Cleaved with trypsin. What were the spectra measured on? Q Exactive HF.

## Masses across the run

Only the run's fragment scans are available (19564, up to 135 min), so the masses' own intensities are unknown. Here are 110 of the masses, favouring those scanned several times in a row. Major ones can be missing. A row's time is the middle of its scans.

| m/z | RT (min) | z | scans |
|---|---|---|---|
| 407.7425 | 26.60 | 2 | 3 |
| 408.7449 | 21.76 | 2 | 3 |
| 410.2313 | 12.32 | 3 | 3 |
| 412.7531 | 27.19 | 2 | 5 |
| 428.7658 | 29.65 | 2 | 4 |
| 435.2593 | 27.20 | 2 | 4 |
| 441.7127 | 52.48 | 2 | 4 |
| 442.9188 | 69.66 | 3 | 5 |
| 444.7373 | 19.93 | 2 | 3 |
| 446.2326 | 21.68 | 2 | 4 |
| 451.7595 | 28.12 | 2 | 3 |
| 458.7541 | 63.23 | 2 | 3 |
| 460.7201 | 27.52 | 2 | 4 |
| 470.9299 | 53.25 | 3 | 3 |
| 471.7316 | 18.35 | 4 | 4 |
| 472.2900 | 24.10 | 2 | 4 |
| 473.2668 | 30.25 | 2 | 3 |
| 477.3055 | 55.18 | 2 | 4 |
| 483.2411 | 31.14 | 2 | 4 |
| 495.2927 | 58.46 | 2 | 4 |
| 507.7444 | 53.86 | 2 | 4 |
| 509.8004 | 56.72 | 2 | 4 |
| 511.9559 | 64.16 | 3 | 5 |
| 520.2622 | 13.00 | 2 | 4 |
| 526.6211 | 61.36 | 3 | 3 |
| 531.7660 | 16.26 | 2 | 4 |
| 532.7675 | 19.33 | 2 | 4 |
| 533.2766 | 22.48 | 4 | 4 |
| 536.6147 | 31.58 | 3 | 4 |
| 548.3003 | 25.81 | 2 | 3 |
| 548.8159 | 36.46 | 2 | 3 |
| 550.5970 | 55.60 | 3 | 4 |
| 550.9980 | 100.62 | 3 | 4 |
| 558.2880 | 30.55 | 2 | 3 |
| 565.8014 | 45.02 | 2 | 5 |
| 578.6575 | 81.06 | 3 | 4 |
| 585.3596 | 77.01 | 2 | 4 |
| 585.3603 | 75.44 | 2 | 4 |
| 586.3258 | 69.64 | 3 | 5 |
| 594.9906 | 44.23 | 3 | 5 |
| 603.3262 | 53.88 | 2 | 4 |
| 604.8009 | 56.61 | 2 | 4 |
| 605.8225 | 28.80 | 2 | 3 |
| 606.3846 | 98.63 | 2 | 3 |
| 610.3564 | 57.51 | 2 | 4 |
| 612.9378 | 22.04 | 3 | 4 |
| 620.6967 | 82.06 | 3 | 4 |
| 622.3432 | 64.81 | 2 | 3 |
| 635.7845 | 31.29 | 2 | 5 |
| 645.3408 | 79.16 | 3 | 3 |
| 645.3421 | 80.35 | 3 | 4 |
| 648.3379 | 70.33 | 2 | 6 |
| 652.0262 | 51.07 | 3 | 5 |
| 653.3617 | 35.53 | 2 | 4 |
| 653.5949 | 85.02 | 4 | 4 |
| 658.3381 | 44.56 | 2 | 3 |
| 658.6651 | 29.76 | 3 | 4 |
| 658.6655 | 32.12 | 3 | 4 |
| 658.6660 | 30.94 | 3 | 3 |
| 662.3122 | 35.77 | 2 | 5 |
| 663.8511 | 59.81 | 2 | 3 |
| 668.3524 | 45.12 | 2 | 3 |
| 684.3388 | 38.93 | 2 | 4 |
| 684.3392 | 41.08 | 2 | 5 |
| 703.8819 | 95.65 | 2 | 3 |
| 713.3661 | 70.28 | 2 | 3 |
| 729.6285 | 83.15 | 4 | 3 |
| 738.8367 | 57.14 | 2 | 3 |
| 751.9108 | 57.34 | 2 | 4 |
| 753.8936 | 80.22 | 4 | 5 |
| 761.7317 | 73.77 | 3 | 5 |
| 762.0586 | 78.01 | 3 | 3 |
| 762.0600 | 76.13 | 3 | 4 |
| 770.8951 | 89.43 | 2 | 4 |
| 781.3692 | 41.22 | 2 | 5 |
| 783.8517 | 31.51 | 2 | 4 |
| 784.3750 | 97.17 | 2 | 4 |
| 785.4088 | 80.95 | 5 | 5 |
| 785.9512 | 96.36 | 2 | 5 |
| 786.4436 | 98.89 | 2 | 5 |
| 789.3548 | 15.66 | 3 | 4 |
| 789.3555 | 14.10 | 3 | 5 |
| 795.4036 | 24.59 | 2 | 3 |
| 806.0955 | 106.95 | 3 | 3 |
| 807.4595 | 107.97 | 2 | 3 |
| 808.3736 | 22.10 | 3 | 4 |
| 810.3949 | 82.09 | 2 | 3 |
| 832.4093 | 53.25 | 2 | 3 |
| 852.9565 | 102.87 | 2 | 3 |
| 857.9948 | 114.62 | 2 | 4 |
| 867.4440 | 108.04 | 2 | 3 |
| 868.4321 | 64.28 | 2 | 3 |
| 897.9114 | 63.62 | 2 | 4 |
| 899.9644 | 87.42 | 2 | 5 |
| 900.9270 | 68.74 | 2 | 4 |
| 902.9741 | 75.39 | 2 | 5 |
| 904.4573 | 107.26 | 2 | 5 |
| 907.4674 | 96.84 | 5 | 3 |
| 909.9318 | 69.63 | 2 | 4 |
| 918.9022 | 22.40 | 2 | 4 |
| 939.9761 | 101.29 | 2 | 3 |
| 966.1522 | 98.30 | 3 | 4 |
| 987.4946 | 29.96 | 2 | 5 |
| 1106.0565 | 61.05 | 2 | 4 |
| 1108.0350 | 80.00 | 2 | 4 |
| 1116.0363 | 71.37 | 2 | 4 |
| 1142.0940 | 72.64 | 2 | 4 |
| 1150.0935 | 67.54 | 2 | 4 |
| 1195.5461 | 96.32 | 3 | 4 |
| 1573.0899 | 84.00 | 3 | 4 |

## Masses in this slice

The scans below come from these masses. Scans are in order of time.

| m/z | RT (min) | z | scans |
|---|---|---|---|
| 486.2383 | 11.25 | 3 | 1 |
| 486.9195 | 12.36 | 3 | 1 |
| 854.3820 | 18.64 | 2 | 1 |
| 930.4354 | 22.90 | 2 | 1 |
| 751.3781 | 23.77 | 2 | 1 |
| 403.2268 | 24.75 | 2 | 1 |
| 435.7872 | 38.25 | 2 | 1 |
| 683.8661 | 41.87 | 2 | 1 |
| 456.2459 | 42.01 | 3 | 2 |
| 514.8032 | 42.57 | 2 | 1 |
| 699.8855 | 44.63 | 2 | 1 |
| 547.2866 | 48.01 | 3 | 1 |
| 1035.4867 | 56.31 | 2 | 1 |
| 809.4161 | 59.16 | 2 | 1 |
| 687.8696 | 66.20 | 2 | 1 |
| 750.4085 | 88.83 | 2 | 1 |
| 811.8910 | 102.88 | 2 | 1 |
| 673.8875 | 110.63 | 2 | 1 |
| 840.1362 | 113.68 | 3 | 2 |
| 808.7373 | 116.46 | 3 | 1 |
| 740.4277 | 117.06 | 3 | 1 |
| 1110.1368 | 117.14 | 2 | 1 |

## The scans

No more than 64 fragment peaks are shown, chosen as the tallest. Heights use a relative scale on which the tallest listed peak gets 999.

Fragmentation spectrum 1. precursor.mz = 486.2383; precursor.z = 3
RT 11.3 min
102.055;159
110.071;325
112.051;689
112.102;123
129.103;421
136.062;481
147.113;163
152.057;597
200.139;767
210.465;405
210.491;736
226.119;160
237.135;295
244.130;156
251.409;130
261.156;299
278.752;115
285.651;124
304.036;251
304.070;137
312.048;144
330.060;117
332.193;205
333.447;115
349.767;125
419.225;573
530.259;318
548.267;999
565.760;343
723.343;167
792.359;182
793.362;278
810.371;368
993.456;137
Ranked matches:
  NIVHGSDSVESANK (confidence 0.99)
Fragment matches:
102.055;159 immonium E
110.071;325 immonium H
112.051;689 n/a
112.102;123 n/a
129.103;421 y1-H2O+
136.062;481 n/a
147.113;163 y1+
152.057;597 n/a
200.139;767 a2+
210.465;405 n/a
210.491;736 n/a
226.119;160 n/a
237.135;295 int(VH)
244.130;156 y2-NH3+
251.409;130 n/a
261.156;299 y2+
278.752;115 n/a
285.651;124 n/a
304.036;251 n/a
304.070;137 n/a
312.048;144 n/a
330.060;117 n/a
332.193;205 y3+
333.447;115 n/a
349.767;125 n/a
419.225;573 y4+
530.259;318 y5-H2O+
548.267;999 y5+
565.760;343 y11++
723.343;167 b7+
792.359;182 b8-H2O+
793.362;278 n/a
810.371;368 b8+
993.456;137 y10+

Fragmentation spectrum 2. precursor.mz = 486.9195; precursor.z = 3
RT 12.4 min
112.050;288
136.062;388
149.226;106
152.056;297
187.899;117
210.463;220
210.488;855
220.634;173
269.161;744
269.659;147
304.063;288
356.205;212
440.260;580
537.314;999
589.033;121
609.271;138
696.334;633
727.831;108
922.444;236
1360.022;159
Ranked matches:
  AQRPQDPEPPAPR (confidence 0.90)
Fragment matches:
112.050;288 n/a
136.062;388 n/a
149.226;106 n/a
152.056;297 n/a
187.899;117 n/a
210.463;220 n/a
210.488;855 n/a
220.634;173 y4++
269.161;744 y5++
269.659;147 n/a
304.063;288 n/a
356.205;212 b3+
440.260;580 y4+
537.314;999 y5+
589.033;121 n/a
609.271;138 n/a
696.334;633 b6+
727.831;108 n/a
922.444;236 b8+
1360.022;159 n/a

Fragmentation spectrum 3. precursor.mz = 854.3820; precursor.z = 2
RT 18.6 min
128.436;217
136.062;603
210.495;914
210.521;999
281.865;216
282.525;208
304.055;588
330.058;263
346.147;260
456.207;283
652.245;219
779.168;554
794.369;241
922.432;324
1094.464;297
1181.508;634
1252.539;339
Ranked matches:
  APSAEASGDGAAGGGDVYR (confidence 0.60)
Fragment matches:
128.436;217 n/a
136.062;603 n/a
210.495;914 n/a
210.521;999 n/a
281.865;216 n/a
282.525;208 n/a
304.055;588 n/a
330.058;263 n/a
346.147;260 n/a
456.207;283 b5+
652.245;219 n/a
779.168;554 n/a
794.369;241 y8+
922.432;324 y10+
1094.464;297 y12+
1181.508;634 y13+
1252.539;339 y14+

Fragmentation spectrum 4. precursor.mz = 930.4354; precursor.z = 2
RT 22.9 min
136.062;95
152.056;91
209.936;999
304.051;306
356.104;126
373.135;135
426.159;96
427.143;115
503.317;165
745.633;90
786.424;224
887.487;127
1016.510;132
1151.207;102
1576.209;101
Ranked matches:
  QDEAANSQETPADVSAVK (confidence 0.90)
Fragment matches:
136.062;95 n/a
152.056;91 n/a
209.936;999 n/a
304.051;306 n/a
356.104;126 b3-NH3+
373.135;135 b3+
426.159;96 b4-H2O+
427.143;115 b4-NH3+
503.317;165 y5+
745.633;90 n/a
786.424;224 y8+
887.487;127 y9+
1016.510;132 y10+
1151.207;102 n/a
1576.209;101 n/a

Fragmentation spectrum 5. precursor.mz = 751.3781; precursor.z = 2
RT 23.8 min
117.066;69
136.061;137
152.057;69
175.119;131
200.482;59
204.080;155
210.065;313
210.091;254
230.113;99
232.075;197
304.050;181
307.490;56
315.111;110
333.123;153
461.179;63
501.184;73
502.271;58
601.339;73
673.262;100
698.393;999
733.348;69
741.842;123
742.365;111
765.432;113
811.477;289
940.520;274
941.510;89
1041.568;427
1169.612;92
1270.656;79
Ranked matches:
  C[Carbamidomethyl]ATQTEIPVQAQR (confidence 0.99)
Fragment matches:
117.066;69 n/a
136.061;137 n/a
152.057;69 n/a
175.119;131 y1+
200.482;59 n/a
204.080;155 a2+
210.065;313 n/a
210.091;254 n/a
230.113;99 int(TQ)
232.075;197 b2+
304.050;181 n/a
307.490;56 n/a
315.111;110 b3-H2O+
333.123;153 b3+
461.179;63 b4+
501.184;73 n/a
502.271;58 y4+
601.339;73 y5+
673.262;100 b6-H2O+
698.393;999 y6+
733.348;69 n/a
741.842;123 n/a
742.365;111 p-H2O++
765.432;113 n/a
811.477;289 y7+
940.520;274 y8+
941.510;89 n/a
1041.568;427 y9+
1169.612;92 n/a
1270.656;79 n/a

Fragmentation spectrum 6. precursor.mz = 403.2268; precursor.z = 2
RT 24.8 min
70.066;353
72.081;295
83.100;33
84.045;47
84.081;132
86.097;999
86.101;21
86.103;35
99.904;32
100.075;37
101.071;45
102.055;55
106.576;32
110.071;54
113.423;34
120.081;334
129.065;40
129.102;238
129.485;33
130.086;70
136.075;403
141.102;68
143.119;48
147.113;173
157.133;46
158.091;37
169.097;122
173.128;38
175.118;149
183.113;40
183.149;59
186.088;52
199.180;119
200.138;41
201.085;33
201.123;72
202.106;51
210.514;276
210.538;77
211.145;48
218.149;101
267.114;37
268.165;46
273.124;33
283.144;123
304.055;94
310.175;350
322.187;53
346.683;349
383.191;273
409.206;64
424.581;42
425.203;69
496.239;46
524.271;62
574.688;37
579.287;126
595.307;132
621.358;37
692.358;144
Ranked matches:
  LPAVDYK (confidence 0.99)
Fragment matches:
70.066;353 immonium P
72.081;295 immonium V
83.100;33 n/a
84.045;47 n/a
84.081;132 immonium K-NH3
86.097;999 immonium L/I
86.101;21 n/a
86.103;35 n/a
99.904;32 n/a
100.075;37 n/a
101.071;45 n/a
102.055;55 n/a
106.576;32 n/a
110.071;54 n/a
113.423;34 n/a
120.081;334 n/a
129.065;40 n/a
129.102;238 y1-H2O+
129.485;33 n/a
130.086;70 y1-NH3+
136.075;403 immonium Y
141.102;68 int(PA-CO)
143.119;48 n/a
147.113;173 y1+
157.133;46 n/a
158.091;37 n/a
169.097;122 int(PA)
173.128;38 n/a
175.118;149 n/a
183.113;40 n/a
183.149;59 a2+
186.088;52 n/a
199.180;119 n/a
200.138;41 n/a
201.085;33 n/a
201.123;72 n/a
202.106;51 n/a
210.514;276 n/a
210.538;77 n/a
211.145;48 b2+
218.149;101 n/a
267.114;37 n/a
268.165;46 int(PAV)
273.124;33 n/a
283.144;123 n/a
304.055;94 n/a
310.175;350 y2+
322.187;53 n/a
346.683;349 y6++
383.191;273 int(PAVD)
409.206;64 n/a
424.581;42 n/a
425.203;69 y3+
496.239;46 n/a
524.271;62 y4+
574.688;37 n/a
579.287;126 n/a
595.307;132 y5+
621.358;37 n/a
692.358;144 y6+

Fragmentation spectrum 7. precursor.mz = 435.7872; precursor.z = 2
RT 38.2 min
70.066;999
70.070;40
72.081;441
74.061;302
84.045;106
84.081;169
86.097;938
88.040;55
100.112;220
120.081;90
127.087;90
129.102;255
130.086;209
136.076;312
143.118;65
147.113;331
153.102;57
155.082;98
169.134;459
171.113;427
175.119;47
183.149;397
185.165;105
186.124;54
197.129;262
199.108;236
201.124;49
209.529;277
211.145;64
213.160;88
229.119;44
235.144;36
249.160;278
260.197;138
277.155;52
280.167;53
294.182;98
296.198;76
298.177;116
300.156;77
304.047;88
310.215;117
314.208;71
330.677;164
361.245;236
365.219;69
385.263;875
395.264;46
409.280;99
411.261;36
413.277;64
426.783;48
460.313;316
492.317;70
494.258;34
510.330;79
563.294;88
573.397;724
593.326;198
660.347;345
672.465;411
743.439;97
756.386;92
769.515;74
Ranked matches:
  TPVIVTLK (confidence 0.99)
Fragment matches:
70.066;999 immonium P
70.070;40 n/a
72.081;441 immonium V
74.061;302 a1+
84.045;106 n/a
84.081;169 immonium K-NH3
86.097;938 immonium L/I
88.040;55 n/a
100.112;220 n/a
120.081;90 n/a
127.087;90 n/a
129.102;255 y1-H2O+
130.086;209 y1-NH3+
136.076;312 n/a
143.118;65 n/a
147.113;331 y1+
153.102;57 n/a
155.082;98 n/a
169.134;459 int(PV-CO)
171.113;427 a2+
175.119;47 n/a
183.149;397 n/a
185.165;105 int(VI-CO)
186.124;54 n/a
197.129;262 int(PV)
199.108;236 b2+
201.124;49 int(VT)
209.529;277 n/a
211.145;64 n/a
213.160;88 int(VI)
229.119;44 n/a
235.144;36 n/a
249.160;278 n/a
260.197;138 y2+
277.155;52 n/a
280.167;53 b3-H2O+
294.182;98 n/a
296.198;76 int(IVT-H2O)
298.177;116 b3+
300.156;77 n/a
304.047;88 n/a
310.215;117 int(PVI)
314.208;71 int(IVT)
330.677;164 n/a
361.245;236 y3+
365.219;69 n/a
385.263;875 y7++
395.264;46 n/a
409.280;99 int(PVIV)
411.261;36 b4+
413.277;64 int(VIVT)
426.783;48 p-H2O++
460.313;316 y4+
492.317;70 b5-H2O+
494.258;34 n/a
510.330;79 b5+
563.294;88 n/a
573.397;724 y5+
593.326;198 n/a
660.347;345 n/a
672.465;411 y6+
743.439;97 n/a
756.386;92 n/a
769.515;74 y7+

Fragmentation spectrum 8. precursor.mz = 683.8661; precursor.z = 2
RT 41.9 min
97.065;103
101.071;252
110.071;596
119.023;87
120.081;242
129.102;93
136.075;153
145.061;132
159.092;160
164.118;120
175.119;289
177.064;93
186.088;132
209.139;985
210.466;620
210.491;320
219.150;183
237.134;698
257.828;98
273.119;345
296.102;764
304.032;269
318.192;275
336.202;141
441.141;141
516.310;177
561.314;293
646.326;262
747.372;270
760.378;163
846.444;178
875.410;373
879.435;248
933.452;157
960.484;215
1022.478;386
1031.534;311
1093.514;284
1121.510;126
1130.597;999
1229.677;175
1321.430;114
Ranked matches:
  HVVANGLDTVWR (confidence 0.99)
Fragment matches:
97.065;103 n/a
101.071;252 n/a
110.071;596 immonium H
119.023;87 n/a
120.081;242 n/a
129.102;93 n/a
136.075;153 n/a
145.061;132 n/a
159.092;160 immonium W
164.118;120 n/a
175.119;289 y1+
177.064;93 n/a
186.088;132 int(AN)
209.139;985 a2+
210.466;620 n/a
210.491;320 n/a
219.150;183 n/a
237.134;698 b2+
257.828;98 n/a
273.119;345 n/a
296.102;764 n/a
304.032;269 n/a
318.192;275 b3-H2O+
336.202;141 b3+
441.141;141 n/a
516.310;177 n/a
561.314;293 y4+
646.326;262 n/a
747.372;270 n/a
760.378;163 n/a
846.444;178 y7+
875.410;373 n/a
879.435;248 n/a
933.452;157 n/a
960.484;215 y8+
1022.478;386 n/a
1031.534;311 y9+
1093.514;284 n/a
1121.510;126 n/a
1130.597;999 y10+
1229.677;175 y11+
1321.430;114 n/a
Probably mixed in: SGQAFDEDLVER (2+, m/z 683.32): b2+ 145.061, b3+ 273.119, y4+ 516.310, y6+ 760.378, y7+ 875.410, y8+ 1022.478, y9+ 1093.514

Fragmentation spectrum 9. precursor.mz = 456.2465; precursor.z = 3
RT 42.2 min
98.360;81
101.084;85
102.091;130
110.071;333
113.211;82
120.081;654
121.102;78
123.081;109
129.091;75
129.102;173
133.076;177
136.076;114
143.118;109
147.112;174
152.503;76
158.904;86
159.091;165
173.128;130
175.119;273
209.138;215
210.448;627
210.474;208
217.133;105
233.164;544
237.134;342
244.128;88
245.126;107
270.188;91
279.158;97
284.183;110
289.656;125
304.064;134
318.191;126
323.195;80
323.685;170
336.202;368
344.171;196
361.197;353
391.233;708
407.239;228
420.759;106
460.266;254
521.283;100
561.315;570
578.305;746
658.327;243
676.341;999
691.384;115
The same neutral mass as scan 8, in a different charge state and at about the same time. The peaks in common include scan 8's b2+, b3+, y1+ and y4+.
Ranked matches:
  HVVANGLDTVWR (confidence 0.99)
Fragment matches:
98.360;81 n/a
101.084;85 n/a
102.091;130 n/a
110.071;333 immonium H
113.211;82 n/a
120.081;654 n/a
121.102;78 n/a
123.081;109 n/a
129.091;75 n/a
129.102;173 n/a
133.076;177 n/a
136.076;114 n/a
143.118;109 n/a
147.112;174 n/a
152.503;76 n/a
158.904;86 n/a
159.091;165 immonium W
173.128;130 n/a
175.119;273 y1+
209.138;215 a2+
210.448;627 n/a
210.474;208 n/a
217.133;105 n/a
233.164;544 n/a
237.134;342 b2+
244.128;88 n/a
245.126;107 n/a
270.188;91 n/a
279.158;97 n/a
284.183;110 n/a
289.656;125 b6++
304.064;134 n/a
318.191;126 b3-H2O+
323.195;80 n/a
323.685;170 n/a
336.202;368 b3+
344.171;196 y2-NH3+
361.197;353 y2+
391.233;708 n/a
407.239;228 b4+
420.759;106 n/a
460.266;254 y3+
521.283;100 b5+
561.315;570 y4+
578.305;746 b6+
658.327;243 y5-H2O+
676.341;999 y5+
691.384;115 b7+

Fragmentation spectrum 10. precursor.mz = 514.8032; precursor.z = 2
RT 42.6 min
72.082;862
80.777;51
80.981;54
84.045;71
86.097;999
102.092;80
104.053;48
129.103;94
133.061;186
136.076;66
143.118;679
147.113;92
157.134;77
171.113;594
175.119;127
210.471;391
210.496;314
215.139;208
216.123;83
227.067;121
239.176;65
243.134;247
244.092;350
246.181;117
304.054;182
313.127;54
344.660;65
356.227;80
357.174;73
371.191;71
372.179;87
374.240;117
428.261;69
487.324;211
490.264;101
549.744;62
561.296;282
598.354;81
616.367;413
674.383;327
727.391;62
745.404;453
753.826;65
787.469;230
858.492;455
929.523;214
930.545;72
Ranked matches:
  VALEELQVK (confidence 0.99)
Fragment matches:
72.082;862 immonium V
80.777;51 n/a
80.981;54 n/a
84.045;71 immonium E-H2O
86.097;999 immonium L/I
102.092;80 n/a
104.053;48 n/a
129.103;94 y1-H2O+
133.061;186 n/a
136.076;66 n/a
143.118;679 a2+
147.113;92 y1+
157.134;77 n/a
171.113;594 b2+
175.119;127 n/a
210.471;391 n/a
210.496;314 n/a
215.139;208 int(LE-CO)
216.123;83 n/a
227.067;121 n/a
239.176;65 n/a
243.134;247 int(LE)
244.092;350 n/a
246.181;117 y2+
304.054;182 n/a
313.127;54 n/a
344.660;65 n/a
356.227;80 y3-H2O+
357.174;73 n/a
371.191;71 int(ELQ)
372.179;87 int(LEE)
374.240;117 y3+
428.261;69 n/a
487.324;211 y4+
490.264;101 n/a
549.744;62 n/a
561.296;282 n/a
598.354;81 y5-H2O+
616.367;413 y5+
674.383;327 n/a
727.391;62 n/a
745.404;453 y6+
753.826;65 n/a
787.469;230 n/a
858.492;455 y7+
929.523;214 y8+
930.545;72 n/a

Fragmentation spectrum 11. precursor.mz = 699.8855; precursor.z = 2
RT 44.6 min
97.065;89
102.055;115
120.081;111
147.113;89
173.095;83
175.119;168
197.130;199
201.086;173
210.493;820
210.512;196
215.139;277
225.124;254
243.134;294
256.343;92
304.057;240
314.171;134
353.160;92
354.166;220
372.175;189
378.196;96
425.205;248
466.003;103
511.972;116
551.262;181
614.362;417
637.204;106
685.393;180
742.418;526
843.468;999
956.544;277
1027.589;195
Ranked matches:
  EIEALTGAPAAVTR (confidence 0.99)
Fragment matches:
97.065;89 n/a
102.055;115 a1+
120.081;111 n/a
147.113;89 n/a
173.095;83 n/a
175.119;168 y1+
197.130;199 n/a
201.086;173 int(EA)
210.493;820 n/a
210.512;196 n/a
215.139;277 a2+
225.124;254 b2-H2O+
243.134;294 b2+
256.343;92 n/a
304.057;240 n/a
314.171;134 int(IEA)
353.160;92 n/a
354.166;220 b3-H2O+
372.175;189 b3+
378.196;96 n/a
425.205;248 b4-H2O+
466.003;103 n/a
511.972;116 n/a
551.262;181 n/a
614.362;417 y6+
637.204;106 n/a
685.393;180 y7+
742.418;526 y8+
843.468;999 y9+
956.544;277 y10+
1027.589;195 y11+

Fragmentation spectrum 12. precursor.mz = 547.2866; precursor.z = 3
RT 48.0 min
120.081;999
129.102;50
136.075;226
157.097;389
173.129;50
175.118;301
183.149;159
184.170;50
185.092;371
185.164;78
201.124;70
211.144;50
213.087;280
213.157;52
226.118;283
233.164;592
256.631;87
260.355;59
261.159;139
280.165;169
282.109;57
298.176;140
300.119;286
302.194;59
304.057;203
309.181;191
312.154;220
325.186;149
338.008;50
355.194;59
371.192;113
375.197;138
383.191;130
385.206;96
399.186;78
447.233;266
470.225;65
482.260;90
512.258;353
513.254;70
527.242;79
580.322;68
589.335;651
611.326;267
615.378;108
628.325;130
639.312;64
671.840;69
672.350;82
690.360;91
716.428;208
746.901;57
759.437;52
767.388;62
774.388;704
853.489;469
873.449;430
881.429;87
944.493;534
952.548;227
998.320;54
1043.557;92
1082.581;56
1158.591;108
Ranked matches:
  SPISPDVAVYVHAER (confidence 0.99)
Fragment matches:
120.081;999 n/a
129.102;50 n/a
136.075;226 immonium Y
157.097;389 a2+
173.129;50 n/a
175.118;301 y1+
183.149;159 n/a
184.170;50 n/a
185.092;371 b2+
185.164;78 n/a
201.124;70 n/a
211.144;50 n/a
213.087;280 n/a
213.157;52 n/a
226.118;283 n/a
233.164;592 n/a
256.631;87 y4++
260.355;59 n/a
261.159;139 n/a
280.165;169 b3-H2O+
282.109;57 int(SPD-H2O)
298.176;140 b3+
300.119;286 int(SPD)
302.194;59 n/a
304.057;203 n/a
309.181;191 n/a
312.154;220 int(PDV)
325.186;149 n/a
338.008;50 n/a
355.194;59 n/a
371.192;113 n/a
375.197;138 y3+
383.191;130 int(PDVA)
385.206;96 b4+
399.186;78 int(SPDV)
447.233;266 n/a
470.225;65 n/a
482.260;90 b5+
512.258;353 y4+
513.254;70 n/a
527.242;79 n/a
580.322;68 n/a
589.335;651 n/a
611.326;267 y5+
615.378;108 n/a
628.325;130 y11++
639.312;64 n/a
671.840;69 y12++
672.350;82 n/a
690.360;91 n/a
716.428;208 n/a
746.901;57 n/a
759.437;52 n/a
767.388;62 b8+
774.388;704 y6+
853.489;469 n/a
873.449;430 y7+
881.429;87 n/a
944.493;534 y8+
952.548;227 n/a
998.320;54 n/a
1043.557;92 y9+
1082.581;56 n/a
1158.591;108 y10+

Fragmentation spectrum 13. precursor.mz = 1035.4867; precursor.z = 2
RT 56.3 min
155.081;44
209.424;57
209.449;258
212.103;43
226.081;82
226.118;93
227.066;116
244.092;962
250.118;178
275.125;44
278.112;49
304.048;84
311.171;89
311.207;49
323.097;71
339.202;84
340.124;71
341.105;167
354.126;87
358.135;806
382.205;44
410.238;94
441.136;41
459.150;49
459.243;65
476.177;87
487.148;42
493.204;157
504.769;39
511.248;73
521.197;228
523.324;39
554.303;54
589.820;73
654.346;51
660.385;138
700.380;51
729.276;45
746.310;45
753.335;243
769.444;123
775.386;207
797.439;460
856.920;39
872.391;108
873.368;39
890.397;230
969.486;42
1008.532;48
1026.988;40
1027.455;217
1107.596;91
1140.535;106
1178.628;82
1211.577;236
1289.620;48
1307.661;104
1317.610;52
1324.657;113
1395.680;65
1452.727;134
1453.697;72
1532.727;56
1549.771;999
Ranked matches: not identified

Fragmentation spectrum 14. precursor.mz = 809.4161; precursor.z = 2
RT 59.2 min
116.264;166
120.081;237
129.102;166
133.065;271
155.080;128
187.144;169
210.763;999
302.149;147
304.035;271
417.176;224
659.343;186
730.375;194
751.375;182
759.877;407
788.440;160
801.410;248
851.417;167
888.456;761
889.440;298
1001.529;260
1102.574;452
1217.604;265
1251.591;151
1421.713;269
Ranked matches:
  VPGFDTISAANEQLR (confidence 0.99)
Fragment matches:
116.264;166 n/a
120.081;237 immonium F
129.102;166 n/a
133.065;271 n/a
155.080;128 int(PG)
187.144;169 n/a
210.763;999 n/a
302.149;147 int(PGF)
304.035;271 n/a
417.176;224 int(PGFD)
659.343;186 y5+
730.375;194 b7+
751.375;182 y14-NH3++
759.877;407 y14++
788.440;160 n/a
801.410;248 y7+
851.417;167 n/a
888.456;761 b9+
889.440;298 n/a
1001.529;260 y9+
1102.574;452 y10+
1217.604;265 y11+
1251.591;151 n/a
1421.713;269 y13+

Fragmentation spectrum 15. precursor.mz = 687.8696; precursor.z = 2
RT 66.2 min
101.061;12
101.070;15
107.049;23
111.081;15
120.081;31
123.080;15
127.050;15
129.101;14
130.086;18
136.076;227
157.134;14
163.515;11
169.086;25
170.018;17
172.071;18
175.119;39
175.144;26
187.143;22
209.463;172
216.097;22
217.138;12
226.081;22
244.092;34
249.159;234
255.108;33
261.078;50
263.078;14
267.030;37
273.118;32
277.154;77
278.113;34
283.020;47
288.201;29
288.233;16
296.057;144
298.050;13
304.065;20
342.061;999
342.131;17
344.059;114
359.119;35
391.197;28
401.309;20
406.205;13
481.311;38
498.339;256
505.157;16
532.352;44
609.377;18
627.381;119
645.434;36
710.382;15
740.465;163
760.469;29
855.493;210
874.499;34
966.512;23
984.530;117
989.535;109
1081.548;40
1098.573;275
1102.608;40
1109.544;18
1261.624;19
Ranked matches:
  LYNEDLEPLLR (confidence 0.99)
Fragment matches:
101.061;12 n/a
101.070;15 n/a
107.049;23 n/a
111.081;15 n/a
120.081;31 n/a
123.080;15 n/a
127.050;15 n/a
129.101;14 n/a
130.086;18 n/a
136.076;227 immonium Y
157.134;14 n/a
163.515;11 n/a
169.086;25 n/a
170.018;17 n/a
172.071;18 n/a
175.119;39 y1+
175.144;26 n/a
187.143;22 n/a
209.463;172 n/a
216.097;22 int(NE-CO)
217.138;12 n/a
226.081;22 int(NE-H2O)
244.092;34 int(NE)
249.159;234 a2+
255.108;33 n/a
261.078;50 n/a
263.078;14 n/a
267.030;37 n/a
273.118;32 n/a
277.154;77 b2+
278.113;34 int(YN)
283.020;47 n/a
288.201;29 y2+
288.233;16 n/a
296.057;144 n/a
298.050;13 n/a
304.065;20 n/a
342.061;999 n/a
342.131;17 n/a
344.059;114 n/a
359.119;35 int(NED)
391.197;28 b3+
401.309;20 n/a
406.205;13 n/a
481.311;38 y4-NH3+
498.339;256 y4+
505.157;16 n/a
532.352;44 n/a
609.377;18 y5-H2O+
627.381;119 y5+
645.434;36 n/a
710.382;15 n/a
740.465;163 y6+
760.469;29 n/a
855.493;210 y7+
874.499;34 n/a
966.512;23 n/a
984.530;117 y8+
989.535;109 n/a
1081.548;40 y9-NH3+
1098.573;275 y9+
1102.608;40 n/a
1109.544;18 n/a
1261.624;19 n/a

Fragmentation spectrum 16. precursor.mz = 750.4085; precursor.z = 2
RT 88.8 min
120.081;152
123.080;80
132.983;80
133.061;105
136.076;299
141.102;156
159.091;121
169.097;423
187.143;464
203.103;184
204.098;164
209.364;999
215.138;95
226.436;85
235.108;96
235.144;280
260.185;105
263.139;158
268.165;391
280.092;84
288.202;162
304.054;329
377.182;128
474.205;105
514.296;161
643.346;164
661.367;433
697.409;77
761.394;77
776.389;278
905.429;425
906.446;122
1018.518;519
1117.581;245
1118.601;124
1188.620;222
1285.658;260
Ranked matches:
  TLPAVLEDFPEIR (confidence 0.99)
Fragment matches:
120.081;152 immonium F
123.080;80 n/a
132.983;80 n/a
133.061;105 n/a
136.076;299 n/a
141.102;156 int(PA-CO)
159.091;121 n/a
169.097;423 int(PA)
187.143;464 a2+
203.103;184 n/a
204.098;164 n/a
209.364;999 n/a
215.138;95 b2+
226.436;85 n/a
235.108;96 n/a
235.144;280 n/a
260.185;105 n/a
263.139;158 n/a
268.165;391 int(PAV)
280.092;84 n/a
288.202;162 y2+
304.054;329 n/a
377.182;128 n/a
474.205;105 n/a
514.296;161 y4+
643.346;164 y11++
661.367;433 y5+
697.409;77 n/a
761.394;77 n/a
776.389;278 y6+
905.429;425 y7+
906.446;122 n/a
1018.518;519 y8+
1117.581;245 y9+
1118.601;124 n/a
1188.620;222 y10+
1285.658;260 y11+

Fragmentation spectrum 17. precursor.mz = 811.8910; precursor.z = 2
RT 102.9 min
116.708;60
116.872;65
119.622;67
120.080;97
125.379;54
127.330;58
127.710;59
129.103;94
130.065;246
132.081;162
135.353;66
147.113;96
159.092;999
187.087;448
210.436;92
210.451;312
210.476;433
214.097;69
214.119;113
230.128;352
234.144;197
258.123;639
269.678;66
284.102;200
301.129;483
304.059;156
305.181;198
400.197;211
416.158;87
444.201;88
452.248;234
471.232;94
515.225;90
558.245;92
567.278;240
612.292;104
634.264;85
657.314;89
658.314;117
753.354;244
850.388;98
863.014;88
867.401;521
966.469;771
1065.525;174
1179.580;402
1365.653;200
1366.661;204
Ranked matches:
  AWWNVVNWDFASK (confidence 0.99)
Fragment matches:
116.708;60 n/a
116.872;65 n/a
119.622;67 n/a
120.080;97 immonium F
125.379;54 n/a
127.330;58 n/a
127.710;59 n/a
129.103;94 y1-H2O+
130.065;246 n/a
132.081;162 n/a
135.353;66 n/a
147.113;96 y1+
159.092;999 immonium W
187.087;448 n/a
210.436;92 n/a
210.451;312 n/a
210.476;433 n/a
214.097;69 n/a
214.119;113 int(NV)
230.128;352 a2+
234.144;197 y2+
258.123;639 b2+
269.678;66 n/a
284.102;200 n/a
301.129;483 int(WN)
304.059;156 n/a
305.181;198 y3+
400.197;211 int(WNV)
416.158;87 int(NWD)
444.201;88 b3+
452.248;234 y4+
471.232;94 n/a
515.225;90 int(VNWD)
558.245;92 b4+
567.278;240 y5+
612.292;104 n/a
634.264;85 n/a
657.314;89 b5+
658.314;117 n/a
753.354;244 y6+
850.388;98 n/a
863.014;88 n/a
867.401;521 y7+
966.469;771 y8+
1065.525;174 y9+
1179.580;402 y10+
1365.653;200 y11+
1366.661;204 y11+ iso1

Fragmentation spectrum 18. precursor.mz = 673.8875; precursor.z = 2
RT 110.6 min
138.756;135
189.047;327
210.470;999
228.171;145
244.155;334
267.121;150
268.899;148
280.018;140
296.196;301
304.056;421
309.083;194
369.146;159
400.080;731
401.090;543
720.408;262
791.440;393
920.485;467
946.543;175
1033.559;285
Ranked matches:
  ISLLEALVGFER (confidence 0.90)
Fragment matches:
138.756;135 n/a
189.047;327 n/a
210.470;999 n/a
228.171;145 n/a
244.155;334 n/a
267.121;150 n/a
268.899;148 n/a
280.018;140 n/a
296.196;301 b3-H2O+
304.056;421 n/a
309.083;194 n/a
369.146;159 n/a
400.080;731 n/a
401.090;543 n/a
720.408;262 y6+
791.440;393 y7+
920.485;467 y8+
946.543;175 n/a
1033.559;285 y9+

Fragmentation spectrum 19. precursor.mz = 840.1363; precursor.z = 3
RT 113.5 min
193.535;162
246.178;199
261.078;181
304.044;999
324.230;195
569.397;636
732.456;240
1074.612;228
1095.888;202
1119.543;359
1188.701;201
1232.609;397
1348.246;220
Ranked matches:
  GVGEHIGGTPVDLVLNDLYPLIVK (confidence 0.90)
Fragment matches:
193.535;162 n/a
246.178;199 y2+
261.078;181 n/a
304.044;999 n/a
324.230;195 n/a
569.397;636 y5+
732.456;240 y6+
1074.612;228 y9+
1095.888;202 n/a
1119.543;359 b12+
1188.701;201 n/a
1232.609;397 b13+
1348.246;220 n/a

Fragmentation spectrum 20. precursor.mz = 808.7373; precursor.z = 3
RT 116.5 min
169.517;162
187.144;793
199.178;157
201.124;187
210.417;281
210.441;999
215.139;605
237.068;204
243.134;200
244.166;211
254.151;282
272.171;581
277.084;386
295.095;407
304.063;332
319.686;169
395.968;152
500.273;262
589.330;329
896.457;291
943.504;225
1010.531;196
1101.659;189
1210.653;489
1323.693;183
Ranked matches: no peptide assigned

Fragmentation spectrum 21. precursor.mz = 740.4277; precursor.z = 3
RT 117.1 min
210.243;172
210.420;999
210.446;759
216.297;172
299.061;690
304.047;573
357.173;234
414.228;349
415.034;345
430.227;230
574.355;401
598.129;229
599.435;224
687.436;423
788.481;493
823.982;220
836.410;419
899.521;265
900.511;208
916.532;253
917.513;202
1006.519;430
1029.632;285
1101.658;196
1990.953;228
Ranked matches:
  LQDPEPGVVALALQTLSVQLK (confidence 0.90)
Fragment matches:
210.243;172 n/a
210.420;999 n/a
210.446;759 n/a
216.297;172 n/a
299.061;690 n/a
304.047;573 n/a
357.173;234 b3+
414.228;349 n/a
415.034;345 n/a
430.227;230 int(QTLS)
574.355;401 y5+
598.129;229 n/a
599.435;224 n/a
687.436;423 y6+
788.481;493 y7+
823.982;220 n/a
836.410;419 b8+
899.521;265 y8-NH3+
900.511;208 n/a
916.532;253 y8+
917.513;202 n/a
1006.519;430 b10+
1029.632;285 y9+
1101.658;196 n/a
1990.953;228 n/a

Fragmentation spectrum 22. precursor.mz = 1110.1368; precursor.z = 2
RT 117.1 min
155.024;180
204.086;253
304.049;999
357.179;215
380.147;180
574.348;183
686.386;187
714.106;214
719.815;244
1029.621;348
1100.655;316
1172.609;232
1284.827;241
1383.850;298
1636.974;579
Same neutral mass as scan 21, in a different charge state and at about the same time. Shared peaks include scan 21's b3+, y5+ and y9+.
Ranked matches:
  LQDPEPGVVALALQTLSVQLK (confidence 0.90)
Fragment matches:
155.024;180 n/a
204.086;253 n/a
304.049;999 n/a
357.179;215 b3+
380.147;180 n/a
574.348;183 y5+
686.386;187 n/a
714.106;214 n/a
719.815;244 n/a
1029.621;348 y9+
1100.655;316 y10+
1172.609;232 b12-H2O+
1284.827;241 n/a
1383.850;298 y13+
1636.974;579 y16+

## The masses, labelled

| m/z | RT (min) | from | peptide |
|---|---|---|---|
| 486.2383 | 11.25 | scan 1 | NIVHGSDSVESANK |
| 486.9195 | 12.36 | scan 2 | AQRPQDPEPPAPR |
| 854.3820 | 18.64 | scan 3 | APSAEASGDGAAGGGDVYR (uncertain) |
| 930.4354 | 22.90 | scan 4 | QDEAANSQETPADVSAVK |
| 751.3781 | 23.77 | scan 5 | C[Carbamidomethyl]ATQTEIPVQAQR |
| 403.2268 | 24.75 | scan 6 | LPAVDYK |
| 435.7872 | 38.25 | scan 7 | TPVIVTLK |
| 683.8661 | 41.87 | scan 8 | HVVANGLDTVWR |
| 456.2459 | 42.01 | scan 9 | HVVANGLDTVWR |
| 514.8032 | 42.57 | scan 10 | VALEELQVK |
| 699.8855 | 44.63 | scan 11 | EIEALTGAPAAVTR |
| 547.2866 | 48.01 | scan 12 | SPISPDVAVYVHAER |
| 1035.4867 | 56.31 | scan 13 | unlabelled |
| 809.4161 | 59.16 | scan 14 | VPGFDTISAANEQLR |
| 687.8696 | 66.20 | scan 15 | LYNEDLEPLLR |
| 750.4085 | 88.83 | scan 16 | TLPAVLEDFPEIR |
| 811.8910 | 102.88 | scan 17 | AWWNVVNWDFASK |
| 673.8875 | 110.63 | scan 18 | ISLLEALVGFER |
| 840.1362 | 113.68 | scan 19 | GVGEHIGGTPVDLVLNDLYPLIVK |
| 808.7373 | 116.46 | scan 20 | unlabelled |
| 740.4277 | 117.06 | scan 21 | LQDPEPGVVALALQTLSVQLK |
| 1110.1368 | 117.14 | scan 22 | LQDPEPGVVALALQTLSVQLK |